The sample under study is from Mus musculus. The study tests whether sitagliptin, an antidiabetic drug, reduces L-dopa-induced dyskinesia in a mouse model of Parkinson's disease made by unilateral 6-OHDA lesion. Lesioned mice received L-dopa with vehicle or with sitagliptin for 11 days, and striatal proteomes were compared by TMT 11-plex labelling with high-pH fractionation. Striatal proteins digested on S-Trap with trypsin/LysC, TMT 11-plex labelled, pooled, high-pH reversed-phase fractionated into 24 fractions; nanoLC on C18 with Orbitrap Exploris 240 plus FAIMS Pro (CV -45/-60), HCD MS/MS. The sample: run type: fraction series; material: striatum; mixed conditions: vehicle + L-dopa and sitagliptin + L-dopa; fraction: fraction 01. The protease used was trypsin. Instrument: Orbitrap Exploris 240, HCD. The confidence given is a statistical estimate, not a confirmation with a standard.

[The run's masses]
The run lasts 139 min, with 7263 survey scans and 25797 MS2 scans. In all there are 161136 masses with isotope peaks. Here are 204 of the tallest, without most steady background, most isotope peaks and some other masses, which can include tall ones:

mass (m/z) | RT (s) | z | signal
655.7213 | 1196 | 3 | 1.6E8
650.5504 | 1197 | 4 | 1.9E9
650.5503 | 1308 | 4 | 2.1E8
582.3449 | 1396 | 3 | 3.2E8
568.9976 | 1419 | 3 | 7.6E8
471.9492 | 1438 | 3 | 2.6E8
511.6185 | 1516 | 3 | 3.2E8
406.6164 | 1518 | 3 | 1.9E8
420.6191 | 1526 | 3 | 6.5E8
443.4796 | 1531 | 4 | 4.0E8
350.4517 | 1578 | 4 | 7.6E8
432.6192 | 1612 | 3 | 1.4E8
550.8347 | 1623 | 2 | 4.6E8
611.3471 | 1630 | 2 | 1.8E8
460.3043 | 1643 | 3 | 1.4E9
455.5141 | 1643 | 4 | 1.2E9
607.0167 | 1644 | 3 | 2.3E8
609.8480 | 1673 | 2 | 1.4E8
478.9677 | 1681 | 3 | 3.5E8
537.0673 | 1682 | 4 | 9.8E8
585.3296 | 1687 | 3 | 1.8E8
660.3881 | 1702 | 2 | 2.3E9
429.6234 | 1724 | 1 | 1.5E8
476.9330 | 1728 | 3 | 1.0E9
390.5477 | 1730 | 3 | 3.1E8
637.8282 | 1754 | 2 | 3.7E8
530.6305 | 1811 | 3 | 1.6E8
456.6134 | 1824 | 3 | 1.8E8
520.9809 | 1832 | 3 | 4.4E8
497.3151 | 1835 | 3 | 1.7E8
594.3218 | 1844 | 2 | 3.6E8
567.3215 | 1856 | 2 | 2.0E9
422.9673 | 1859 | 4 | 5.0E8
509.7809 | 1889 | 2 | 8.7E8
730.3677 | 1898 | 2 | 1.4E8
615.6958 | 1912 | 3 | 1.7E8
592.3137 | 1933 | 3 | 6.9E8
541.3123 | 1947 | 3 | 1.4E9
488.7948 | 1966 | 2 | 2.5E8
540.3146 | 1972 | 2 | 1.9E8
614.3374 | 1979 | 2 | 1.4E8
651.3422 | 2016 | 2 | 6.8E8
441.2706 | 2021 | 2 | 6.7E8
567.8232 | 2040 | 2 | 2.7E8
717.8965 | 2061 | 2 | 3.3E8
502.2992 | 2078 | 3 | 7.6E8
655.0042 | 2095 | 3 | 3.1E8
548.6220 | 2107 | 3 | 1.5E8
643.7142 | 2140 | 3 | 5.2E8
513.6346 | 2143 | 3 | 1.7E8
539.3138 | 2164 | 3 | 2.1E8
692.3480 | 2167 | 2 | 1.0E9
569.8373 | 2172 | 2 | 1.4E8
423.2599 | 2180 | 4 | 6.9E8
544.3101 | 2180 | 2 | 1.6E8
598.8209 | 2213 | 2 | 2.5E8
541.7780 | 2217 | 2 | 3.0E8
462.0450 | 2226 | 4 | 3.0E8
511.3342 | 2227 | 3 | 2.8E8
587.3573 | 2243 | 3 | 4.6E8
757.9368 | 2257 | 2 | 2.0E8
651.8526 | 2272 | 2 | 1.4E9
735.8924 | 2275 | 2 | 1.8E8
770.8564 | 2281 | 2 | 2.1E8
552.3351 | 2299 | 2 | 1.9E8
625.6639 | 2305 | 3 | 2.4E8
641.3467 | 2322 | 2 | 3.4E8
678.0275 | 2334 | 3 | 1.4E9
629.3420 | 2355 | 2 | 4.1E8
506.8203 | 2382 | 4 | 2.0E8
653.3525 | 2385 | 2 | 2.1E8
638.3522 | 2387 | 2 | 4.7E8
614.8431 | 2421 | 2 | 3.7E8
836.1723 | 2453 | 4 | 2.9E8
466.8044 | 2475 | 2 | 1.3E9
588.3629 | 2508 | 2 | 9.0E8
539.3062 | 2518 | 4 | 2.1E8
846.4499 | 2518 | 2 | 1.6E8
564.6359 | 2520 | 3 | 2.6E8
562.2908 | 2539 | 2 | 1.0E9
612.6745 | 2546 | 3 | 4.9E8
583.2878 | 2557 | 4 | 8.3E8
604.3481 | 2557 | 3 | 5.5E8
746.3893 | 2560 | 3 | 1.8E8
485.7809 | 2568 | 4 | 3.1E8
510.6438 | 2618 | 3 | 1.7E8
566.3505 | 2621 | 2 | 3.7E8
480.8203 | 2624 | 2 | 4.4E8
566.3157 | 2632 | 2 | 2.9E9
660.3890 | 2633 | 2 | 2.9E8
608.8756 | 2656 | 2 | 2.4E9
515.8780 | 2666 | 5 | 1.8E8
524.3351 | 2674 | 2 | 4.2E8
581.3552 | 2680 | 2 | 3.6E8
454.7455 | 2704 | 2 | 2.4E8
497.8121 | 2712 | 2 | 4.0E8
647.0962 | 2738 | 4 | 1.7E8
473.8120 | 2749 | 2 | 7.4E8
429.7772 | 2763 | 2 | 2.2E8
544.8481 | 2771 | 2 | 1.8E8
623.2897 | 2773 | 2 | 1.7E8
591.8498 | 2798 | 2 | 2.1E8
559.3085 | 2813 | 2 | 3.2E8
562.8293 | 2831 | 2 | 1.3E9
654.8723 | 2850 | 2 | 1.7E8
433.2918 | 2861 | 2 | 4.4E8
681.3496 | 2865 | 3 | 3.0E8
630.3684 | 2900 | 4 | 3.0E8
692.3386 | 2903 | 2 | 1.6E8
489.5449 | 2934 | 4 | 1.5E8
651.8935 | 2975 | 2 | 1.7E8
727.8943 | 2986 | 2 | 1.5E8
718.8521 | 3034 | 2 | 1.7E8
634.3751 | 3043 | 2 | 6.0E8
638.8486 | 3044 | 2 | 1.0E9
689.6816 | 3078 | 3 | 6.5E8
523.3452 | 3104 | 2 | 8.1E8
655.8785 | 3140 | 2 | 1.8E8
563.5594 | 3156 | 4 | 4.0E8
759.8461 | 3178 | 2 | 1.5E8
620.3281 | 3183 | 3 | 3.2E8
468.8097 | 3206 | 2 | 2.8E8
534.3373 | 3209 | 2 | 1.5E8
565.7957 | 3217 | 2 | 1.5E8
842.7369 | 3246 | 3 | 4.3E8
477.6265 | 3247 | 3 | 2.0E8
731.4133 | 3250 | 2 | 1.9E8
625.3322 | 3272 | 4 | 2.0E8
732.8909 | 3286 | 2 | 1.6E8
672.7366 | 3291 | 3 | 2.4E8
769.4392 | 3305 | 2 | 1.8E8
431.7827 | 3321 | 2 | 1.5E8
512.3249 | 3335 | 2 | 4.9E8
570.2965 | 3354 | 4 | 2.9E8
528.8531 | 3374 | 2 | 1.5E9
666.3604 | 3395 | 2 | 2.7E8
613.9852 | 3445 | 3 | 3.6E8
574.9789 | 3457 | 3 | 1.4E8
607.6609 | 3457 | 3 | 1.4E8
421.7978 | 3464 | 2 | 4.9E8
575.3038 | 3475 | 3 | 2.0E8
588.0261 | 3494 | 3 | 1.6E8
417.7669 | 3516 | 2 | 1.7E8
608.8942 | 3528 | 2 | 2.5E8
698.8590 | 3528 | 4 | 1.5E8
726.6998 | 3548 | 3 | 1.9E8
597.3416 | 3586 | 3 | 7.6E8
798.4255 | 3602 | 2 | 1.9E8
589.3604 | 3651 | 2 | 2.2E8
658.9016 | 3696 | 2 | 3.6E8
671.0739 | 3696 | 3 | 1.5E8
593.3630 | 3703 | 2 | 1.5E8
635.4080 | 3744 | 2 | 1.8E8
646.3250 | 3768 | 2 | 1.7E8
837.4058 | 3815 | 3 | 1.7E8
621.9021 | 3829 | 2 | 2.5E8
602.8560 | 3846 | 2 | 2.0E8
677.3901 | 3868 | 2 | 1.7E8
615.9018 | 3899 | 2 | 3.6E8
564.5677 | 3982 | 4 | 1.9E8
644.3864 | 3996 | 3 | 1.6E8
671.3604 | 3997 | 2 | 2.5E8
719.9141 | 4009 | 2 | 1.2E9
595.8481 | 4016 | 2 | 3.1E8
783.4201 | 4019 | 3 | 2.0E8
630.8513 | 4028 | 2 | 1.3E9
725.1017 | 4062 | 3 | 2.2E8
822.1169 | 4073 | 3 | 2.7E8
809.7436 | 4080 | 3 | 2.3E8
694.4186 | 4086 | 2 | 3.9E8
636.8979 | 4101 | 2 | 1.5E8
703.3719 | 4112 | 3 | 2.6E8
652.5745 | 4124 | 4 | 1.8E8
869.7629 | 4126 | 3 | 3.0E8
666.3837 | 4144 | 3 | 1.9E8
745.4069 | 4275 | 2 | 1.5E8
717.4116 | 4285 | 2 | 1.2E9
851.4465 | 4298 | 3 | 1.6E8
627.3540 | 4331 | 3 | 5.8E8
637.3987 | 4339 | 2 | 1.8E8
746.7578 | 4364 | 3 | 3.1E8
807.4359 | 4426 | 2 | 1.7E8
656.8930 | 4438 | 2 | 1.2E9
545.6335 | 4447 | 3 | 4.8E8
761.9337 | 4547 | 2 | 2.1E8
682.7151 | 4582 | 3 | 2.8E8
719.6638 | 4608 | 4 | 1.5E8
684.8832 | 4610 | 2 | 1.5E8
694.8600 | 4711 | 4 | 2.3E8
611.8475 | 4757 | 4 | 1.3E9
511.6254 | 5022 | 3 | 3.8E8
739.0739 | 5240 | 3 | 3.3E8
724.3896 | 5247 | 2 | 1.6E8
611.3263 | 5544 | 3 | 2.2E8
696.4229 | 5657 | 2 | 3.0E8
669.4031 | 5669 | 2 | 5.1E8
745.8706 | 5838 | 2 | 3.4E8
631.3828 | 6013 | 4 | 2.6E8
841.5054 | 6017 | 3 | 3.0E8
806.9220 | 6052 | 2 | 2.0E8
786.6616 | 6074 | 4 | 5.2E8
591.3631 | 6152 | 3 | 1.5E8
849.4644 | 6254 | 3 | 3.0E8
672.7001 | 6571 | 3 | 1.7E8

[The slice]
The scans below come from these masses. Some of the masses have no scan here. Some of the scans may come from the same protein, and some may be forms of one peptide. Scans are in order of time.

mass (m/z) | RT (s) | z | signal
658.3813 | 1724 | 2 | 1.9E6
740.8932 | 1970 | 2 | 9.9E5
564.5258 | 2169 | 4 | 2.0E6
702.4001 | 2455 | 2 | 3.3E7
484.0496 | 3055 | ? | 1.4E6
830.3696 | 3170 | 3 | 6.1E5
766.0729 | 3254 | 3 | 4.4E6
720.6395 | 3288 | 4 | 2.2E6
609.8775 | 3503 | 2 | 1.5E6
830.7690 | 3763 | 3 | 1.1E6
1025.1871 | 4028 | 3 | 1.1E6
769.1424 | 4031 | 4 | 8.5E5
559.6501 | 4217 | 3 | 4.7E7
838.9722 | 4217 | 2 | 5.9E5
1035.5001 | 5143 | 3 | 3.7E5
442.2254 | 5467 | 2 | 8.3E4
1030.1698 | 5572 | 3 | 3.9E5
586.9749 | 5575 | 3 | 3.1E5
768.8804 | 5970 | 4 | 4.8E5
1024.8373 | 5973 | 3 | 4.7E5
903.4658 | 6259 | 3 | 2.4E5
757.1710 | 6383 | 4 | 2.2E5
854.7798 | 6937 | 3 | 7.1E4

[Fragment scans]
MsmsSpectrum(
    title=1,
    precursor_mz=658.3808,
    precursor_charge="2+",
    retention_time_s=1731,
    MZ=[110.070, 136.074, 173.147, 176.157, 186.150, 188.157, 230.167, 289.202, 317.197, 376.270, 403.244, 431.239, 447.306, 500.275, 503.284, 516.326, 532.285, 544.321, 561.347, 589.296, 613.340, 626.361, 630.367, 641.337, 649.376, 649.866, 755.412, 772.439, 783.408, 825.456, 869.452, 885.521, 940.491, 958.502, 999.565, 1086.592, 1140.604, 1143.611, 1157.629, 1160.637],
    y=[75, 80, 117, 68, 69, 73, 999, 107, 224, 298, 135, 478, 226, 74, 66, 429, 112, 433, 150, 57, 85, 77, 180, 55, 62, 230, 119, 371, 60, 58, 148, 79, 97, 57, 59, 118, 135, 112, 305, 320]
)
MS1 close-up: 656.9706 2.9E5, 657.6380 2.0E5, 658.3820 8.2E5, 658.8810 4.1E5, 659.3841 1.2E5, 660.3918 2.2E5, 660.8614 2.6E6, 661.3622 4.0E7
Peak identities:
  376.270 y1
  447.306 y2
  561.347 y3
  772.439 y5
  885.521 y6
  999.565 y7
  317.197 b1
  431.239 b2
  544.321 b3
  755.412 b5
  869.452 b6
  940.491 b7
  641.337 b4-NH3
  289.202 a1
  403.244 a2
  516.326 a3
  649.376 p-H2O^2+
  649.866 p-NH3^2+
  230.167 tag ion
Interpretation: (+229.16)-SNLNPNAK(+229.16) (90%) or (+229.16)-SNLPNNAK(+229.16) (10%)
The order of two neighbouring residues is in doubt.

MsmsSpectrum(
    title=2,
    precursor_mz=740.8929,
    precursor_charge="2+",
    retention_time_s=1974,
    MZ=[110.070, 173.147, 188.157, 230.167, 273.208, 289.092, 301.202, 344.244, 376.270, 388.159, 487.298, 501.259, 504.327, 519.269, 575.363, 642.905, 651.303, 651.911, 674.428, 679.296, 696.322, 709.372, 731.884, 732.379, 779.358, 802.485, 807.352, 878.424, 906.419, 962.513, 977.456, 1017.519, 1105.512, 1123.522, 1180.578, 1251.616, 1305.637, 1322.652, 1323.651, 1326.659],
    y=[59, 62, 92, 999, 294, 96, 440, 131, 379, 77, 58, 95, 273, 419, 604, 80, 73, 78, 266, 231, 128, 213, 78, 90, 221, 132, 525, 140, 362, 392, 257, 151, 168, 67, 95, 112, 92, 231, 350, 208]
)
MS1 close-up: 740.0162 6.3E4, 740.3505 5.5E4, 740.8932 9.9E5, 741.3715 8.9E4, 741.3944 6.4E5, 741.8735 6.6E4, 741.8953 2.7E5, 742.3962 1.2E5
Peak identities:
  376.270 y1
  504.327 y2
  575.363 y3
  674.428 y4
  802.485 y5
  962.513 y6
  1180.578 y7
  301.202 b1
  519.269 b2
  679.296 b3
  807.352 b4
  906.419 b5
  977.456 b6
  1105.512 b7
  487.298 y2-NH3
  501.259 b2-H2O
  273.208 a1
  651.303 a3
  779.358 a4
  878.424 a5
  731.884 p-H2O^2+
  732.379 p-NH3^2+
  289.092 internal-C(+57.02)Q
  388.159 internal-C(+57.02)QV
  230.167 tag ion
Interpretation: (+229.16)-AW(+31.99)C(+57.02)QVAQK(+229.16) (90%)

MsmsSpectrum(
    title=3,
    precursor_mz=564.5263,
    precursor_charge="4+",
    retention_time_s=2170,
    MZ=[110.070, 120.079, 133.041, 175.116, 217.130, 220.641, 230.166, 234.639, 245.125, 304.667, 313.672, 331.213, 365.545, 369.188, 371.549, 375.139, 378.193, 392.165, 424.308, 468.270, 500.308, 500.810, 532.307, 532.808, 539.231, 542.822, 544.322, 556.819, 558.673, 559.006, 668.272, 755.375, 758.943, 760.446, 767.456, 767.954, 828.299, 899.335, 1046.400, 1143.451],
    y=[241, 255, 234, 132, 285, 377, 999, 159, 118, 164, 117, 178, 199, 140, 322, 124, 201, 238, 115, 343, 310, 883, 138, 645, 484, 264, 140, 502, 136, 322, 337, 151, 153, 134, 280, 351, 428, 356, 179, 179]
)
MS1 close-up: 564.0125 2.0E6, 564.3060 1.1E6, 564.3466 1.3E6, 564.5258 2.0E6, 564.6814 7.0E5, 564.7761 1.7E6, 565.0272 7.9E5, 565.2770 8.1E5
Peak identities:
  175.116 y1
  392.165 y3
  539.231 y4
  668.272 y5
  828.299 y6
  899.335 y7
  1046.400 y8
  1143.451 y9
  331.213 b1
  468.270 b2
  234.639 b2^2+
  313.672 b4^2+
  755.375 b5
  378.193 b5^2+
  556.819 b6^2+
  371.549 b6^3+
  375.139 y3-NH3
  304.667 b4-H2O^2+
  369.188 b5-H2O^2+
  217.130 internal-PF-CO
  245.125 internal-PF
  544.322 internal-GEK(+229.16)
  110.070 imm H
  120.079 imm F
  133.041 imm C(cam)
  230.166 tag ion
Interpretation: (+229.16)-THTGEK(+229.16)PFAC(+57.02)EFC(+57.02)GR (99%)

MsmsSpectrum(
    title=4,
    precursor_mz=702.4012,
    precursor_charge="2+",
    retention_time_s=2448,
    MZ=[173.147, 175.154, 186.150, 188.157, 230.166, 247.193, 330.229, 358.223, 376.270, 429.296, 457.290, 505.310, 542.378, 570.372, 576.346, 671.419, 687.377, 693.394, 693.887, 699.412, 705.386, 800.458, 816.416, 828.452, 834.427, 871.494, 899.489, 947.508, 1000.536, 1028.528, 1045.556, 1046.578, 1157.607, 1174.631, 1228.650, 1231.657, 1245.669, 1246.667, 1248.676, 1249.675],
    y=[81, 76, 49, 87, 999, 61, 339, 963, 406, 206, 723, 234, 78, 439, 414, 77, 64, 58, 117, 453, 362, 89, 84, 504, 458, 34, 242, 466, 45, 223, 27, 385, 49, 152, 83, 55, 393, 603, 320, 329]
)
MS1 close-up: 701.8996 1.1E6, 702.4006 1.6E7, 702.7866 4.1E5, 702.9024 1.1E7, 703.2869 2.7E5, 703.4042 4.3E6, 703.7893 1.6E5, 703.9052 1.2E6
Peak identities:
  376.270 y1
  505.310 y2
  576.346 y3
  705.386 y4
  834.427 y5
  947.508 y6
  1046.578 y7
  358.223 b1
  457.290 b2
  570.372 b3
  699.412 b4
  828.452 b5
  899.489 b6
  1028.528 b7
  687.377 y4-H2O
  816.416 y5-H2O
  330.229 a1
  429.296 a2
  542.378 a3
  671.419 a4
  800.458 a5
  871.494 a6
  1000.536 a7
  693.394 p-H2O^2+
  693.887 p-NH3^2+
  230.166 tag ion
Interpretation: (+229.16)-QVIEEAEK(+229.16) (99%)

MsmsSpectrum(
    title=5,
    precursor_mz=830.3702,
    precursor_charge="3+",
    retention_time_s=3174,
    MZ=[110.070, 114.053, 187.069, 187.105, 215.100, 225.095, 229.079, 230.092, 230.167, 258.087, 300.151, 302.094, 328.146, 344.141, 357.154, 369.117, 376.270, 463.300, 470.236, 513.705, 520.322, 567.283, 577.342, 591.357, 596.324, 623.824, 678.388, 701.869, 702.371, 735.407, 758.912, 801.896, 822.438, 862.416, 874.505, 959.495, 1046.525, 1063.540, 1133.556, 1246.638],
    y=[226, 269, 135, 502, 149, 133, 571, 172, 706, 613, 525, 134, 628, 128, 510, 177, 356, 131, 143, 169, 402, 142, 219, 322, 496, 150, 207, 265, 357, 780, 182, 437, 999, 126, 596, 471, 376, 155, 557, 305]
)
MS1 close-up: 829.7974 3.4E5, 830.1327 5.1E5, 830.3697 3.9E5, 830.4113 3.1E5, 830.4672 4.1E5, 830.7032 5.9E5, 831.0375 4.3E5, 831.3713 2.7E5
Peak identities:
  376.270 y1
  463.300 y2
  520.322 y3
  591.357 y4
  678.388 y5
  735.407 y6
  822.438 y7
  959.495 y8
  1046.525 y9
  1133.556 y10
  567.283 y10^2+
  1246.638 y11
  623.824 y11^2+
  801.896 y14^2+
  114.053 b1
  229.079 b2
  328.146 b3
  300.151 a3
  187.069 internal-GE
  187.105 internal-DV-CO
  215.100 internal-DV
  225.095 internal-SH
  230.092 internal-PC(+57.02)-CO
  258.087 internal-PC(+57.02)
  302.094 internal-EDG
  344.141 internal-DVE
  357.154 internal-PC(+57.02)V
  470.236 internal-PC(+57.02)VL
  110.070 imm H
  230.167 tag ion
Interpretation: (+42.01)-ADVEDGEEPC(+57.02)VLSSHSGSAGSK(+229.16) (99%)

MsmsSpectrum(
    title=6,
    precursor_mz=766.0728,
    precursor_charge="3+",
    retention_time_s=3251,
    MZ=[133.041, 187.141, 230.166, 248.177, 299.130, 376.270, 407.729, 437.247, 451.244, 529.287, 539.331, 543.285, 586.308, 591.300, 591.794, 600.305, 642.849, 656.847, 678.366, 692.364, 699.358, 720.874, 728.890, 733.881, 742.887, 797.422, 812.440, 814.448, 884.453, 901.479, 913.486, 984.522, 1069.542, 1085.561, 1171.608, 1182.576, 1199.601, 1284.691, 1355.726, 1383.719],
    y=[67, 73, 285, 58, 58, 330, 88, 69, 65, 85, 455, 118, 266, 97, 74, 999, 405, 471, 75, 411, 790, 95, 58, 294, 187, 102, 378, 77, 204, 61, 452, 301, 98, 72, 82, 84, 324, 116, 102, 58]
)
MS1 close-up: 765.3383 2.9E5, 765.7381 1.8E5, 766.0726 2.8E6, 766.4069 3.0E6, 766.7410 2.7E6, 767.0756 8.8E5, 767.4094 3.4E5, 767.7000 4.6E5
Peak identities:
  376.270 y1
  539.331 y2
  699.358 y3
  812.440 y4
  913.486 y5
  984.522 y6
  814.448 b5
  407.729 b5^2+
  901.479 b6
  451.244 b6^2+
  1085.561 b8
  543.285 b8^2+
  1199.601 b9
  600.305 b9^2+
  656.847 b10^2+
  1383.719 b11
  692.364 b11^2+
  742.887 b12^2+
  797.422 b5-NH3
  884.453 b6-NH3
  1182.576 b9-NH3
  591.300 b9-H2O^2+
  591.794 b9-NH3^2+
  733.881 b12-H2O^2+
  1171.608 a9
  1355.726 a11
  299.130 internal-PSN
  133.041 imm C(cam)
  230.166 tag ion
Interpretation: (+229.16)-AVREESPSNLATLC(+57.02)YK(+229.16) (99%)

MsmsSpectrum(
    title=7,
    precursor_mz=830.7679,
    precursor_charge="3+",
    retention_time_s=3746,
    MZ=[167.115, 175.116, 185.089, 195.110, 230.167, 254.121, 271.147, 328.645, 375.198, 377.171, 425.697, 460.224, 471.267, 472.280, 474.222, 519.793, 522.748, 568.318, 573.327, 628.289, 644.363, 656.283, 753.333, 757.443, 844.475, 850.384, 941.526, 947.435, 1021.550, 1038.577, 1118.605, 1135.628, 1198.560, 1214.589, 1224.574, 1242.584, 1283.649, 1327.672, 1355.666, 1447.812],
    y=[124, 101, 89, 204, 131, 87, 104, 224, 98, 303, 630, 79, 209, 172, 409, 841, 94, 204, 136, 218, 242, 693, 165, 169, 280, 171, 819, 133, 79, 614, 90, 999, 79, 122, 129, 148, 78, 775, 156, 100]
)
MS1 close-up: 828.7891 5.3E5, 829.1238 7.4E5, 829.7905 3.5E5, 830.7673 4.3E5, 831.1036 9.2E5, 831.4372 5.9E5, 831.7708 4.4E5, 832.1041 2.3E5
Peak identities:
  175.116 y1
  472.280 y4
  573.327 y5
  644.363 y6
  757.443 y7
  844.475 y8
  941.526 y9
  471.267 y9^2+
  1038.577 y10
  519.793 y10^2+
  1135.628 y11
  568.318 y11^2+
  271.147 b2
  656.283 b5
  328.645 b5^2+
  753.333 b6
  377.171 b6^2+
  850.384 b7
  425.697 b7^2+
  947.435 b8
  474.222 b8^2+
  522.748 b9^2+
  1242.584 b11
  1355.666 b12
  1021.550 y10-NH3
  1118.605 y11-NH3
  254.121 b2-NH3
  1224.574 b11-H2O
  628.289 a5
  1214.589 a11
  1327.672 a12
  167.115 internal-PP-CO
  185.089 internal-PS
  195.110 internal-PP
Interpretation: NRPC(+57.02)QPPPPPTLPPPSLATPLSR (99%)

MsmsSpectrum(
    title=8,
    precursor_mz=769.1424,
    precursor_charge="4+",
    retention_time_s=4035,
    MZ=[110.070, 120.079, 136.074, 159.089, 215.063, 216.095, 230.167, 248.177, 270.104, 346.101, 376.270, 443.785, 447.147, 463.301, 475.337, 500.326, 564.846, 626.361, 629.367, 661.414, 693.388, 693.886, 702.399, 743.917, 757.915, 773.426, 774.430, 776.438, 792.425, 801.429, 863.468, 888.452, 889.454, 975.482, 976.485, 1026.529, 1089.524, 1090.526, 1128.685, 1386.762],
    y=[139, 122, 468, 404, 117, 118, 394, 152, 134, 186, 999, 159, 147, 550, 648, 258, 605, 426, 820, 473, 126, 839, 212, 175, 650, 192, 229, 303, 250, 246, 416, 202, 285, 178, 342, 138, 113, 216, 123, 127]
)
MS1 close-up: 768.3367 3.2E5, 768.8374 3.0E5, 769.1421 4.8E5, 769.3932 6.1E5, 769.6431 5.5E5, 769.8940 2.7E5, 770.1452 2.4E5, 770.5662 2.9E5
Peak identities:
  376.270 y1
  475.337 y2
  661.414 y3
  776.438 y4
  863.468 y5
  1026.529 y6
  443.785 b4^2+
  500.326 b5^2+
  1128.685 b6
  564.846 b6^2+
  629.367 b7^2+
  1386.762 b8
  693.886 b8^2+
  757.915 b9^2+
  801.429 b10^2+
  792.425 b10-H2O^2+
  216.095 internal-QS
  136.074 imm Y
  159.089 imm W
  230.167 tag ion
Interpretation: (+229.16)-K(+229.16)VAELEEEQSQGSSSYSDWVK(+229.16) (99%)

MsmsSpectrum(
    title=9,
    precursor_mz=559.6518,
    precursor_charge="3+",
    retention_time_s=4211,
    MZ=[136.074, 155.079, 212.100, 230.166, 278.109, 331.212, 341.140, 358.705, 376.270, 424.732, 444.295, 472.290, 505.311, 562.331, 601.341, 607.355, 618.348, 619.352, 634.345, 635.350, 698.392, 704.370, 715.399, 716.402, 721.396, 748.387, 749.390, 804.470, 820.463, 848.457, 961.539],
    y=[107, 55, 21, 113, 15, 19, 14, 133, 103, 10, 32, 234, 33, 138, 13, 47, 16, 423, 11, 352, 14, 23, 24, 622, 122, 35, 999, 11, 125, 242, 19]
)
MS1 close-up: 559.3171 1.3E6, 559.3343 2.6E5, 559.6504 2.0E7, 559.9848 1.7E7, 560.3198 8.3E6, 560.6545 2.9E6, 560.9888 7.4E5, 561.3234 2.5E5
Peak identities:
  376.270 y1
  505.311 y2
  562.331 y3
  619.352 y4
  716.402 y5
  358.705 y5^2+
  472.290 b2
  635.350 b3
  749.390 b4
  848.457 b5
  961.539 b6
  601.341 y4-H2O
  698.392 y5-H2O
  331.212 a1
  444.295 a2
  607.355 a3
  721.396 a4
  820.463 a5
  155.079 internal-PG
  212.100 internal-PGG
  278.109 internal-YN
  341.140 internal-PGGE
  136.074 imm Y
  230.166 tag ion
Interpretation: (+229.16)-ELYNVLPGGEK(+229.16) (99%)

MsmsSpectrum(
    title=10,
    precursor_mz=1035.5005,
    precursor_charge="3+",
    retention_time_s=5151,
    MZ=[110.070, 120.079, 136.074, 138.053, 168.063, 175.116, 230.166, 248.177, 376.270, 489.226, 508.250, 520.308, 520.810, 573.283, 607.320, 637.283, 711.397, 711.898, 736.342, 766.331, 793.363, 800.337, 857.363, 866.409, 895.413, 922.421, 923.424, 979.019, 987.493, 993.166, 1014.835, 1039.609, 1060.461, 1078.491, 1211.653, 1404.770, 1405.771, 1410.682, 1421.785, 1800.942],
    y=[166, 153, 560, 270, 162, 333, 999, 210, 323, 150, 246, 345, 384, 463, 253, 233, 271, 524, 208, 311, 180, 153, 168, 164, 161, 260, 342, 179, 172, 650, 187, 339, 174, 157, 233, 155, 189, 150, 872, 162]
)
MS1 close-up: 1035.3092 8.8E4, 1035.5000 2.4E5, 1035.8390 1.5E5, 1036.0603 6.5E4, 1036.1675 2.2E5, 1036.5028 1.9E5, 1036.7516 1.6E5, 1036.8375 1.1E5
Peak identities:
  175.116 y1
  1039.609 y6
  520.308 y6^2+
  1211.653 y8
  1421.785 y10
  711.397 y10^2+
  637.283 b3
  800.337 b4
  857.363 b5
  1404.770 y10-NH3
  573.283 b3-CH4SO
  736.342 b4-CH4SO
  793.363 b5-CH4SO
  508.250 internal-VNFF
  120.079 imm F
  136.074 imm Y
  230.166 tag ion
  520.810 y6^2+ iso1
  1405.771 y10-NH3 iso1
Interpretation: (+229.16)-M(+15.99)MEYGTTM(+15.99)VSYQPLGDK(+229.16)VNFFR (50%) or (+229.16)-MM(+15.99)EYGTTM(+15.99)VSYQPLGDK(+229.16)VNFFR (40%)
Too few site-determining ions to place the modification firmly.

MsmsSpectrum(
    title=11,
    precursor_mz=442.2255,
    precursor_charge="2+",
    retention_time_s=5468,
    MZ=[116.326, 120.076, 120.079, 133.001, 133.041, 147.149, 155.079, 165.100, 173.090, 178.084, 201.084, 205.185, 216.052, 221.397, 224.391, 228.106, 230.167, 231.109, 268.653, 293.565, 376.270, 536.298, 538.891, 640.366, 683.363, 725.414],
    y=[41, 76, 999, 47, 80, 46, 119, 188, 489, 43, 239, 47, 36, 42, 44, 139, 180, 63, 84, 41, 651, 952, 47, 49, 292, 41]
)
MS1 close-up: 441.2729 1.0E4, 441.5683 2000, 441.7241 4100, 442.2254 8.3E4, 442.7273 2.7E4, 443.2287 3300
Peak identities: nothing assigned
Interpretation: none found

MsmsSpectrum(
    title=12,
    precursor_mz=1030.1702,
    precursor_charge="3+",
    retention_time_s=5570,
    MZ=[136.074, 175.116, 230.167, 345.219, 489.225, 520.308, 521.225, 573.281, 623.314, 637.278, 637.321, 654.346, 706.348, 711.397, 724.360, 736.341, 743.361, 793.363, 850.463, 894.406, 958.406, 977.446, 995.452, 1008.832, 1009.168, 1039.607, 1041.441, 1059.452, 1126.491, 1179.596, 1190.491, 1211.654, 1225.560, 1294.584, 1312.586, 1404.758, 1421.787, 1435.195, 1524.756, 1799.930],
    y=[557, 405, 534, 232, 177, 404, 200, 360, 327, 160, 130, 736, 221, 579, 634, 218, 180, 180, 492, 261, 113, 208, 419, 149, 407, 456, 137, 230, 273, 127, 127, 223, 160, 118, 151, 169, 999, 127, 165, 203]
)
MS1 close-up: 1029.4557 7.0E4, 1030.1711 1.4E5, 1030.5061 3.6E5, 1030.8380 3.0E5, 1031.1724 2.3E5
Peak identities:
  175.116 y1
  1039.607 y6
  520.308 y6^2+
  1211.654 y8
  1421.787 y10
  711.397 y10^2+
  1799.930 y13
  637.278 b3
  958.406 b6
  1059.452 b7
  1190.491 b8
  1404.758 y10-NH3
  573.281 b3-CH4SO
  736.341 b4-CH4SO
  793.363 b5-CH4SO
  894.406 b6-CH4SO
  995.452 b7-CH4SO
  1041.441 b7-H2O
  1126.491 b8-CH4SO
  1225.560 b9-CH4SO
  1312.586 b10-CH4SO
  1008.832 p-CH4SO^3+
  136.074 imm Y
  230.167 tag ion
  1009.168 p-CH4SO^3+ iso1
Interpretation: (+229.16)-M(+15.99)MEYGTTMVSYQPLGDK(+229.16)VNFFR (55%) or (+229.16)-MM(+15.99)EYGTTMVSYQPLGDK(+229.16)VNFFR (35%)
Too few site-determining ions to place the modification firmly.

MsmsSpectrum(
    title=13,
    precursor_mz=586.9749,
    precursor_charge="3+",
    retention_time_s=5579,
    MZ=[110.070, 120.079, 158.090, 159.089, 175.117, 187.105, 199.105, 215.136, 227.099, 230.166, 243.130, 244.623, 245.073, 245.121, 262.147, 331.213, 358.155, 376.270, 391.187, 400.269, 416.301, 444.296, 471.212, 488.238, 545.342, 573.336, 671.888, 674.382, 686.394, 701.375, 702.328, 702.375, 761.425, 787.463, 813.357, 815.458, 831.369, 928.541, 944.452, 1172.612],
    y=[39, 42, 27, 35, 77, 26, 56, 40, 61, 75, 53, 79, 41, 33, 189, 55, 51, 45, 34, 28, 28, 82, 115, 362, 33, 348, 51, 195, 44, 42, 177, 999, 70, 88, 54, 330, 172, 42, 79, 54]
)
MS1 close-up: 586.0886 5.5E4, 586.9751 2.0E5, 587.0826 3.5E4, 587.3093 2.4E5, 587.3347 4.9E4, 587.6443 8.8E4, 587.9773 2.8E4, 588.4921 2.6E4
Peak identities:
  175.117 y1
  262.147 y2
  391.187 y3
  488.238 y4
  244.623 y4^2+
  702.328 y6
  831.369 y7
  944.452 y8
  331.213 b1
  444.296 b2
  573.336 b3
  702.375 b4
  815.458 b5
  928.541 b6
  1172.612 b8
  158.090 y1-NH3
  245.121 y2-NH3
  471.212 y4-NH3
  813.357 y7-H2O
  416.301 a2
  545.342 a3
  674.382 a4
  787.463 a5
  199.105 internal-PE-CO
  215.136 internal-LE-CO
  227.099 internal-PE
  243.130 internal-LE
  245.073 internal-ED
  358.155 internal-LED
  230.166 tag ion
Interpretation: (+229.16)-TLEEILEDVPESR (99%)

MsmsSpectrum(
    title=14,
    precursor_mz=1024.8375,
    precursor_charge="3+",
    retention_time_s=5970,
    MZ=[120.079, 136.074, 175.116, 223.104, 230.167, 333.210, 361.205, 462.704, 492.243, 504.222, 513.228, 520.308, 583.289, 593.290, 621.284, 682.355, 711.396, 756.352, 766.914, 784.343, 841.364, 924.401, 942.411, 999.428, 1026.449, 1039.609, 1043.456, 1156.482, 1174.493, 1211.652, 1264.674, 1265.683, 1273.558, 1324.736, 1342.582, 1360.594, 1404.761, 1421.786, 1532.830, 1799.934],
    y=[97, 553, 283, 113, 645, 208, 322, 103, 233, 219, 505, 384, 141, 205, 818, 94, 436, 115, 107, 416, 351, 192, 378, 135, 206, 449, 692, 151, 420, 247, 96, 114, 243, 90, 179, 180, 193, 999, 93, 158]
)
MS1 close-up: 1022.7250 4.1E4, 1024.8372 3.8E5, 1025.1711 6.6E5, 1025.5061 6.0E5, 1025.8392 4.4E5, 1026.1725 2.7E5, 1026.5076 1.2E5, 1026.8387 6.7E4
Peak identities:
  175.116 y1
  583.289 y4
  682.355 y5
  1039.609 y6
  520.308 y6^2+
  1211.652 y8
  1324.736 y9
  1421.786 y10
  711.396 y10^2+
  1799.934 y13
  361.205 b1
  492.243 b2
  621.284 b3
  784.343 b4
  841.364 b5
  942.411 b6
  1043.456 b7
  1174.493 b8
  1273.558 b9
  1360.594 b10
  1404.761 y10-NH3
  1532.830 y11-NH3
  766.914 y11-NH3^2+
  924.401 b6-H2O
  1156.482 b8-H2O
  1342.582 b10-H2O
  333.210 a1
  593.290 a3
  756.352 a4
  120.079 imm F
  136.074 imm Y
  230.167 tag ion
Interpretation: (+229.16)-MMEYGTTMVSYQPLGDK(+229.16)VNFFR (99%)

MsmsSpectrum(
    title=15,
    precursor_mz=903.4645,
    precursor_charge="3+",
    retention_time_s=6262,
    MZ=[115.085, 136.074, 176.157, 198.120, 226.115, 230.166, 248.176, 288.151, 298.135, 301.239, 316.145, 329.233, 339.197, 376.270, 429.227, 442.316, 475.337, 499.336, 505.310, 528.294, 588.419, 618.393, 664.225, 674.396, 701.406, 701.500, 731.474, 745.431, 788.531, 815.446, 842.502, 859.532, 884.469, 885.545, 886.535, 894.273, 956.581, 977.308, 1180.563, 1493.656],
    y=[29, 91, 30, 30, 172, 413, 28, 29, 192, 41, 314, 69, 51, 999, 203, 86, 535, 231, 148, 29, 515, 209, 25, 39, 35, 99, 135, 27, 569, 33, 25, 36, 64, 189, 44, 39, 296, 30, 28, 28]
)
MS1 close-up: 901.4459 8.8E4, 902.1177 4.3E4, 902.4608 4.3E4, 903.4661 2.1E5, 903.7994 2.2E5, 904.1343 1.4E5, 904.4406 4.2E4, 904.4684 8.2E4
Peak identities:
  376.270 y1
  505.310 y2
  618.393 y3
  731.474 y4
  859.532 y5
  956.581 y6
  329.233 b1
  442.316 b2
  499.336 b3
  701.406 b4
  815.446 b6
  1180.563 b9
  842.502 y5-NH3
  884.469 b7-H2O
  1493.656 b12-H2O
  301.239 a1
  198.120 internal-PQ-CO
  226.115 internal-PQ
  339.197 internal-QLP
  136.074 imm Y
  230.166 tag ion
Interpretation: (+229.16)-VLGW(+15.99)GGSYDDDTQLPQILEK(+229.16) (90%)

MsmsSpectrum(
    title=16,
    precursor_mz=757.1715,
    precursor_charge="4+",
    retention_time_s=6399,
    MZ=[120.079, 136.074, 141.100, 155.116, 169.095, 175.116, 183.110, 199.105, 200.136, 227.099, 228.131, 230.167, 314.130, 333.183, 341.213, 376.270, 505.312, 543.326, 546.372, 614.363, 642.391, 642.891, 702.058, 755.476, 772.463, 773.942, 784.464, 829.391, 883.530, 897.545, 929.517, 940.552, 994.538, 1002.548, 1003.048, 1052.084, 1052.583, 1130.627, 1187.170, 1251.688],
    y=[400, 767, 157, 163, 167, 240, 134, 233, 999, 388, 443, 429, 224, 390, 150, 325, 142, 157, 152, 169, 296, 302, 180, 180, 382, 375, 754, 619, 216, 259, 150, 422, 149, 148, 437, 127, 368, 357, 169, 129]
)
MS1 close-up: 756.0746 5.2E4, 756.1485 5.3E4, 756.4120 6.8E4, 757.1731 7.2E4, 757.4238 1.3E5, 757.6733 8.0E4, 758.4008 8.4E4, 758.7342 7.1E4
Peak identities:
  175.116 y1
  333.183 y3
  642.891 y9^2+
  1002.548 y15^2+
  1052.084 y16^2+
  228.131 b2
  341.213 b3
  200.136 a2
  314.130 internal-SPE
  120.079 imm F
  230.167 tag ion
Interpretation: NLISPELGVVFFNVPDK(+229.16)LRLPDASR (90%)

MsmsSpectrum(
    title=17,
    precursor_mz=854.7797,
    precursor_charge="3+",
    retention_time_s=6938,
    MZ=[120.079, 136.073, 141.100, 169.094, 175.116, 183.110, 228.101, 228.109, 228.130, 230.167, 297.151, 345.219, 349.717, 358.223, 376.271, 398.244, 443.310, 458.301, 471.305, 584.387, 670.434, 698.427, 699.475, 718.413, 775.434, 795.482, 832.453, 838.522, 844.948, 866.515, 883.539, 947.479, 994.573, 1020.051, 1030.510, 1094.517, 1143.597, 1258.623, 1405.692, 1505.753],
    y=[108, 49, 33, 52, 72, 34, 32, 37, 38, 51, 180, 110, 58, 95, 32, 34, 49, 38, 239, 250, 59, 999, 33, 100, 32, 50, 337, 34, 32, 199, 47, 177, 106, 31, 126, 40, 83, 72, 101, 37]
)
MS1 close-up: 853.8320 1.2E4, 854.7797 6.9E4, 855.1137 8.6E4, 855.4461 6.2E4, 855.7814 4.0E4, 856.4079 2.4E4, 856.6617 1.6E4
Peak identities:
  175.116 y1
  345.219 y3
  458.301 y4
  718.413 y6
  775.434 y7
  832.453 y8
  947.479 y9
  1094.517 y10
  358.223 b1
  471.305 b2
  584.387 b3
  698.427 b4
  795.482 b5
  866.515 b6
  994.573 b7
  1030.510 y10-CH4SO
  1143.597 y11-CH4SO
  1258.623 y12-CH4SO
  1405.692 y13-CH4SO
  443.310 a2
  670.434 a4
  838.522 a6
  141.100 internal-PA-CO
  169.094 internal-PA
  228.130 internal-LN
  297.151 internal-PAQ
  120.079 imm F
  136.073 imm Y
  230.167 tag ion
Interpretation: (+229.16)-QLLNPAQVFDLM(+15.99)N(+0.98)GGPYLGLR (90%)

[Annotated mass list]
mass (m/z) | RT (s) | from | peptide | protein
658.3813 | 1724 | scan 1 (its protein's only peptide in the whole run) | (+229.16)-SNLNPNAK(+229.16) | Paip2 (rests on one peptide)
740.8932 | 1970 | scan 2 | (+229.16)-AW(+31.99)C(+57.02)QVAQK(+229.16) | Gad2
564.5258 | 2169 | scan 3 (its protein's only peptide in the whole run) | (+229.16)-THTGEK(+229.16)PFAC(+57.02)EFC(+57.02)GR | Egr3 (rests on one peptide)
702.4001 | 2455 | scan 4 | (+229.16)-QVIEEAEK(+229.16) | Dgkh
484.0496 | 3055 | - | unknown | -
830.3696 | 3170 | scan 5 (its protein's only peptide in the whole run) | (+42.01)-ADVEDGEEPC(+57.02)VLSSHSGSAGSK(+229.16) | Rnf7 (rests on one peptide)
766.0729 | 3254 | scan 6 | (+229.16)-AVREESPSNLATLC(+57.02)YK(+229.16) | Hid1
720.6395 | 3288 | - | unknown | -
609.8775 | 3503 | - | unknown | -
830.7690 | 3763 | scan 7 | NRPC(+57.02)QPPPPPTLPPPSLATPLSR | Fbxl16
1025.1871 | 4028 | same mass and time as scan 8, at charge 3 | (+229.16)-K(+229.16)VAELEEEQSQGSSSYSDWVK(+229.16) | Map1a
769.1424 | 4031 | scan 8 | (+229.16)-K(+229.16)VAELEEEQSQGSSSYSDWVK(+229.16) | Map1a
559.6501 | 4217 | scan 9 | (+229.16)-ELYNVLPGGEK(+229.16) | Fbxl16
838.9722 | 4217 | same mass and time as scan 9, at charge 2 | (+229.16)-ELYNVLPGGEK(+229.16) | Fbxl16
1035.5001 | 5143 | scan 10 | (+229.16)-M(+15.99)MEYGTTM(+15.99)VSYQPLGDK(+229.16)VNFFR (site uncertain) | Gad2
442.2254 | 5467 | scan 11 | unknown | -
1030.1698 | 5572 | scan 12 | (+229.16)-M(+15.99)MEYGTTMVSYQPLGDK(+229.16)VNFFR (site uncertain) | Gad2
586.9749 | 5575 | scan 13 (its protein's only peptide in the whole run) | (+229.16)-TLEEILEDVPESR | Sting1 (rests on one peptide)
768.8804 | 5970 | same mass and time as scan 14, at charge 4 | (+229.16)-MMEYGTTMVSYQPLGDK(+229.16)VNFFR | Gad2
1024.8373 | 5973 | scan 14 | (+229.16)-MMEYGTTMVSYQPLGDK(+229.16)VNFFR | Gad2
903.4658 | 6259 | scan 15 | (+229.16)-VLGW(+15.99)GGSYDDDTQLPQILEK(+229.16) | Dgkh
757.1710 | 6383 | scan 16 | NLISPELGVVFFNVPDK(+229.16)LRLPDASR | Map1a
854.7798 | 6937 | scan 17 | (+229.16)-QLLNPAQVFDLM(+15.99)N(+0.98)GGPYLGLR | Dgkh

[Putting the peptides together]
- Scans 2, 10, 12 and 14: 2 peptides of Glutamate decarboxylase 2 (Gad2, P48320). These scans cover residues 28-35 and 537-558 of its 585 residues.
- Scans 4, 15 and 17: 3 peptides of Diacylglycerol kinase eta (Dgkh, D3YXJ0). These scans cover residues 352-372, 423-442 and 627-634 of its 1211 residues.
- Scans 7 and 9: 2 peptides of F-box/LRR-repeat protein 16 (Fbxl16, A2RT62). These scans cover residues 44-66 and 145-155 of its 479 residues.
- Scans 8 and 16: 2 peptides of Microtubule-associated protein 1A (Map1a, Q9QYR6). These scans cover residues 105-150 of its 2776 residues.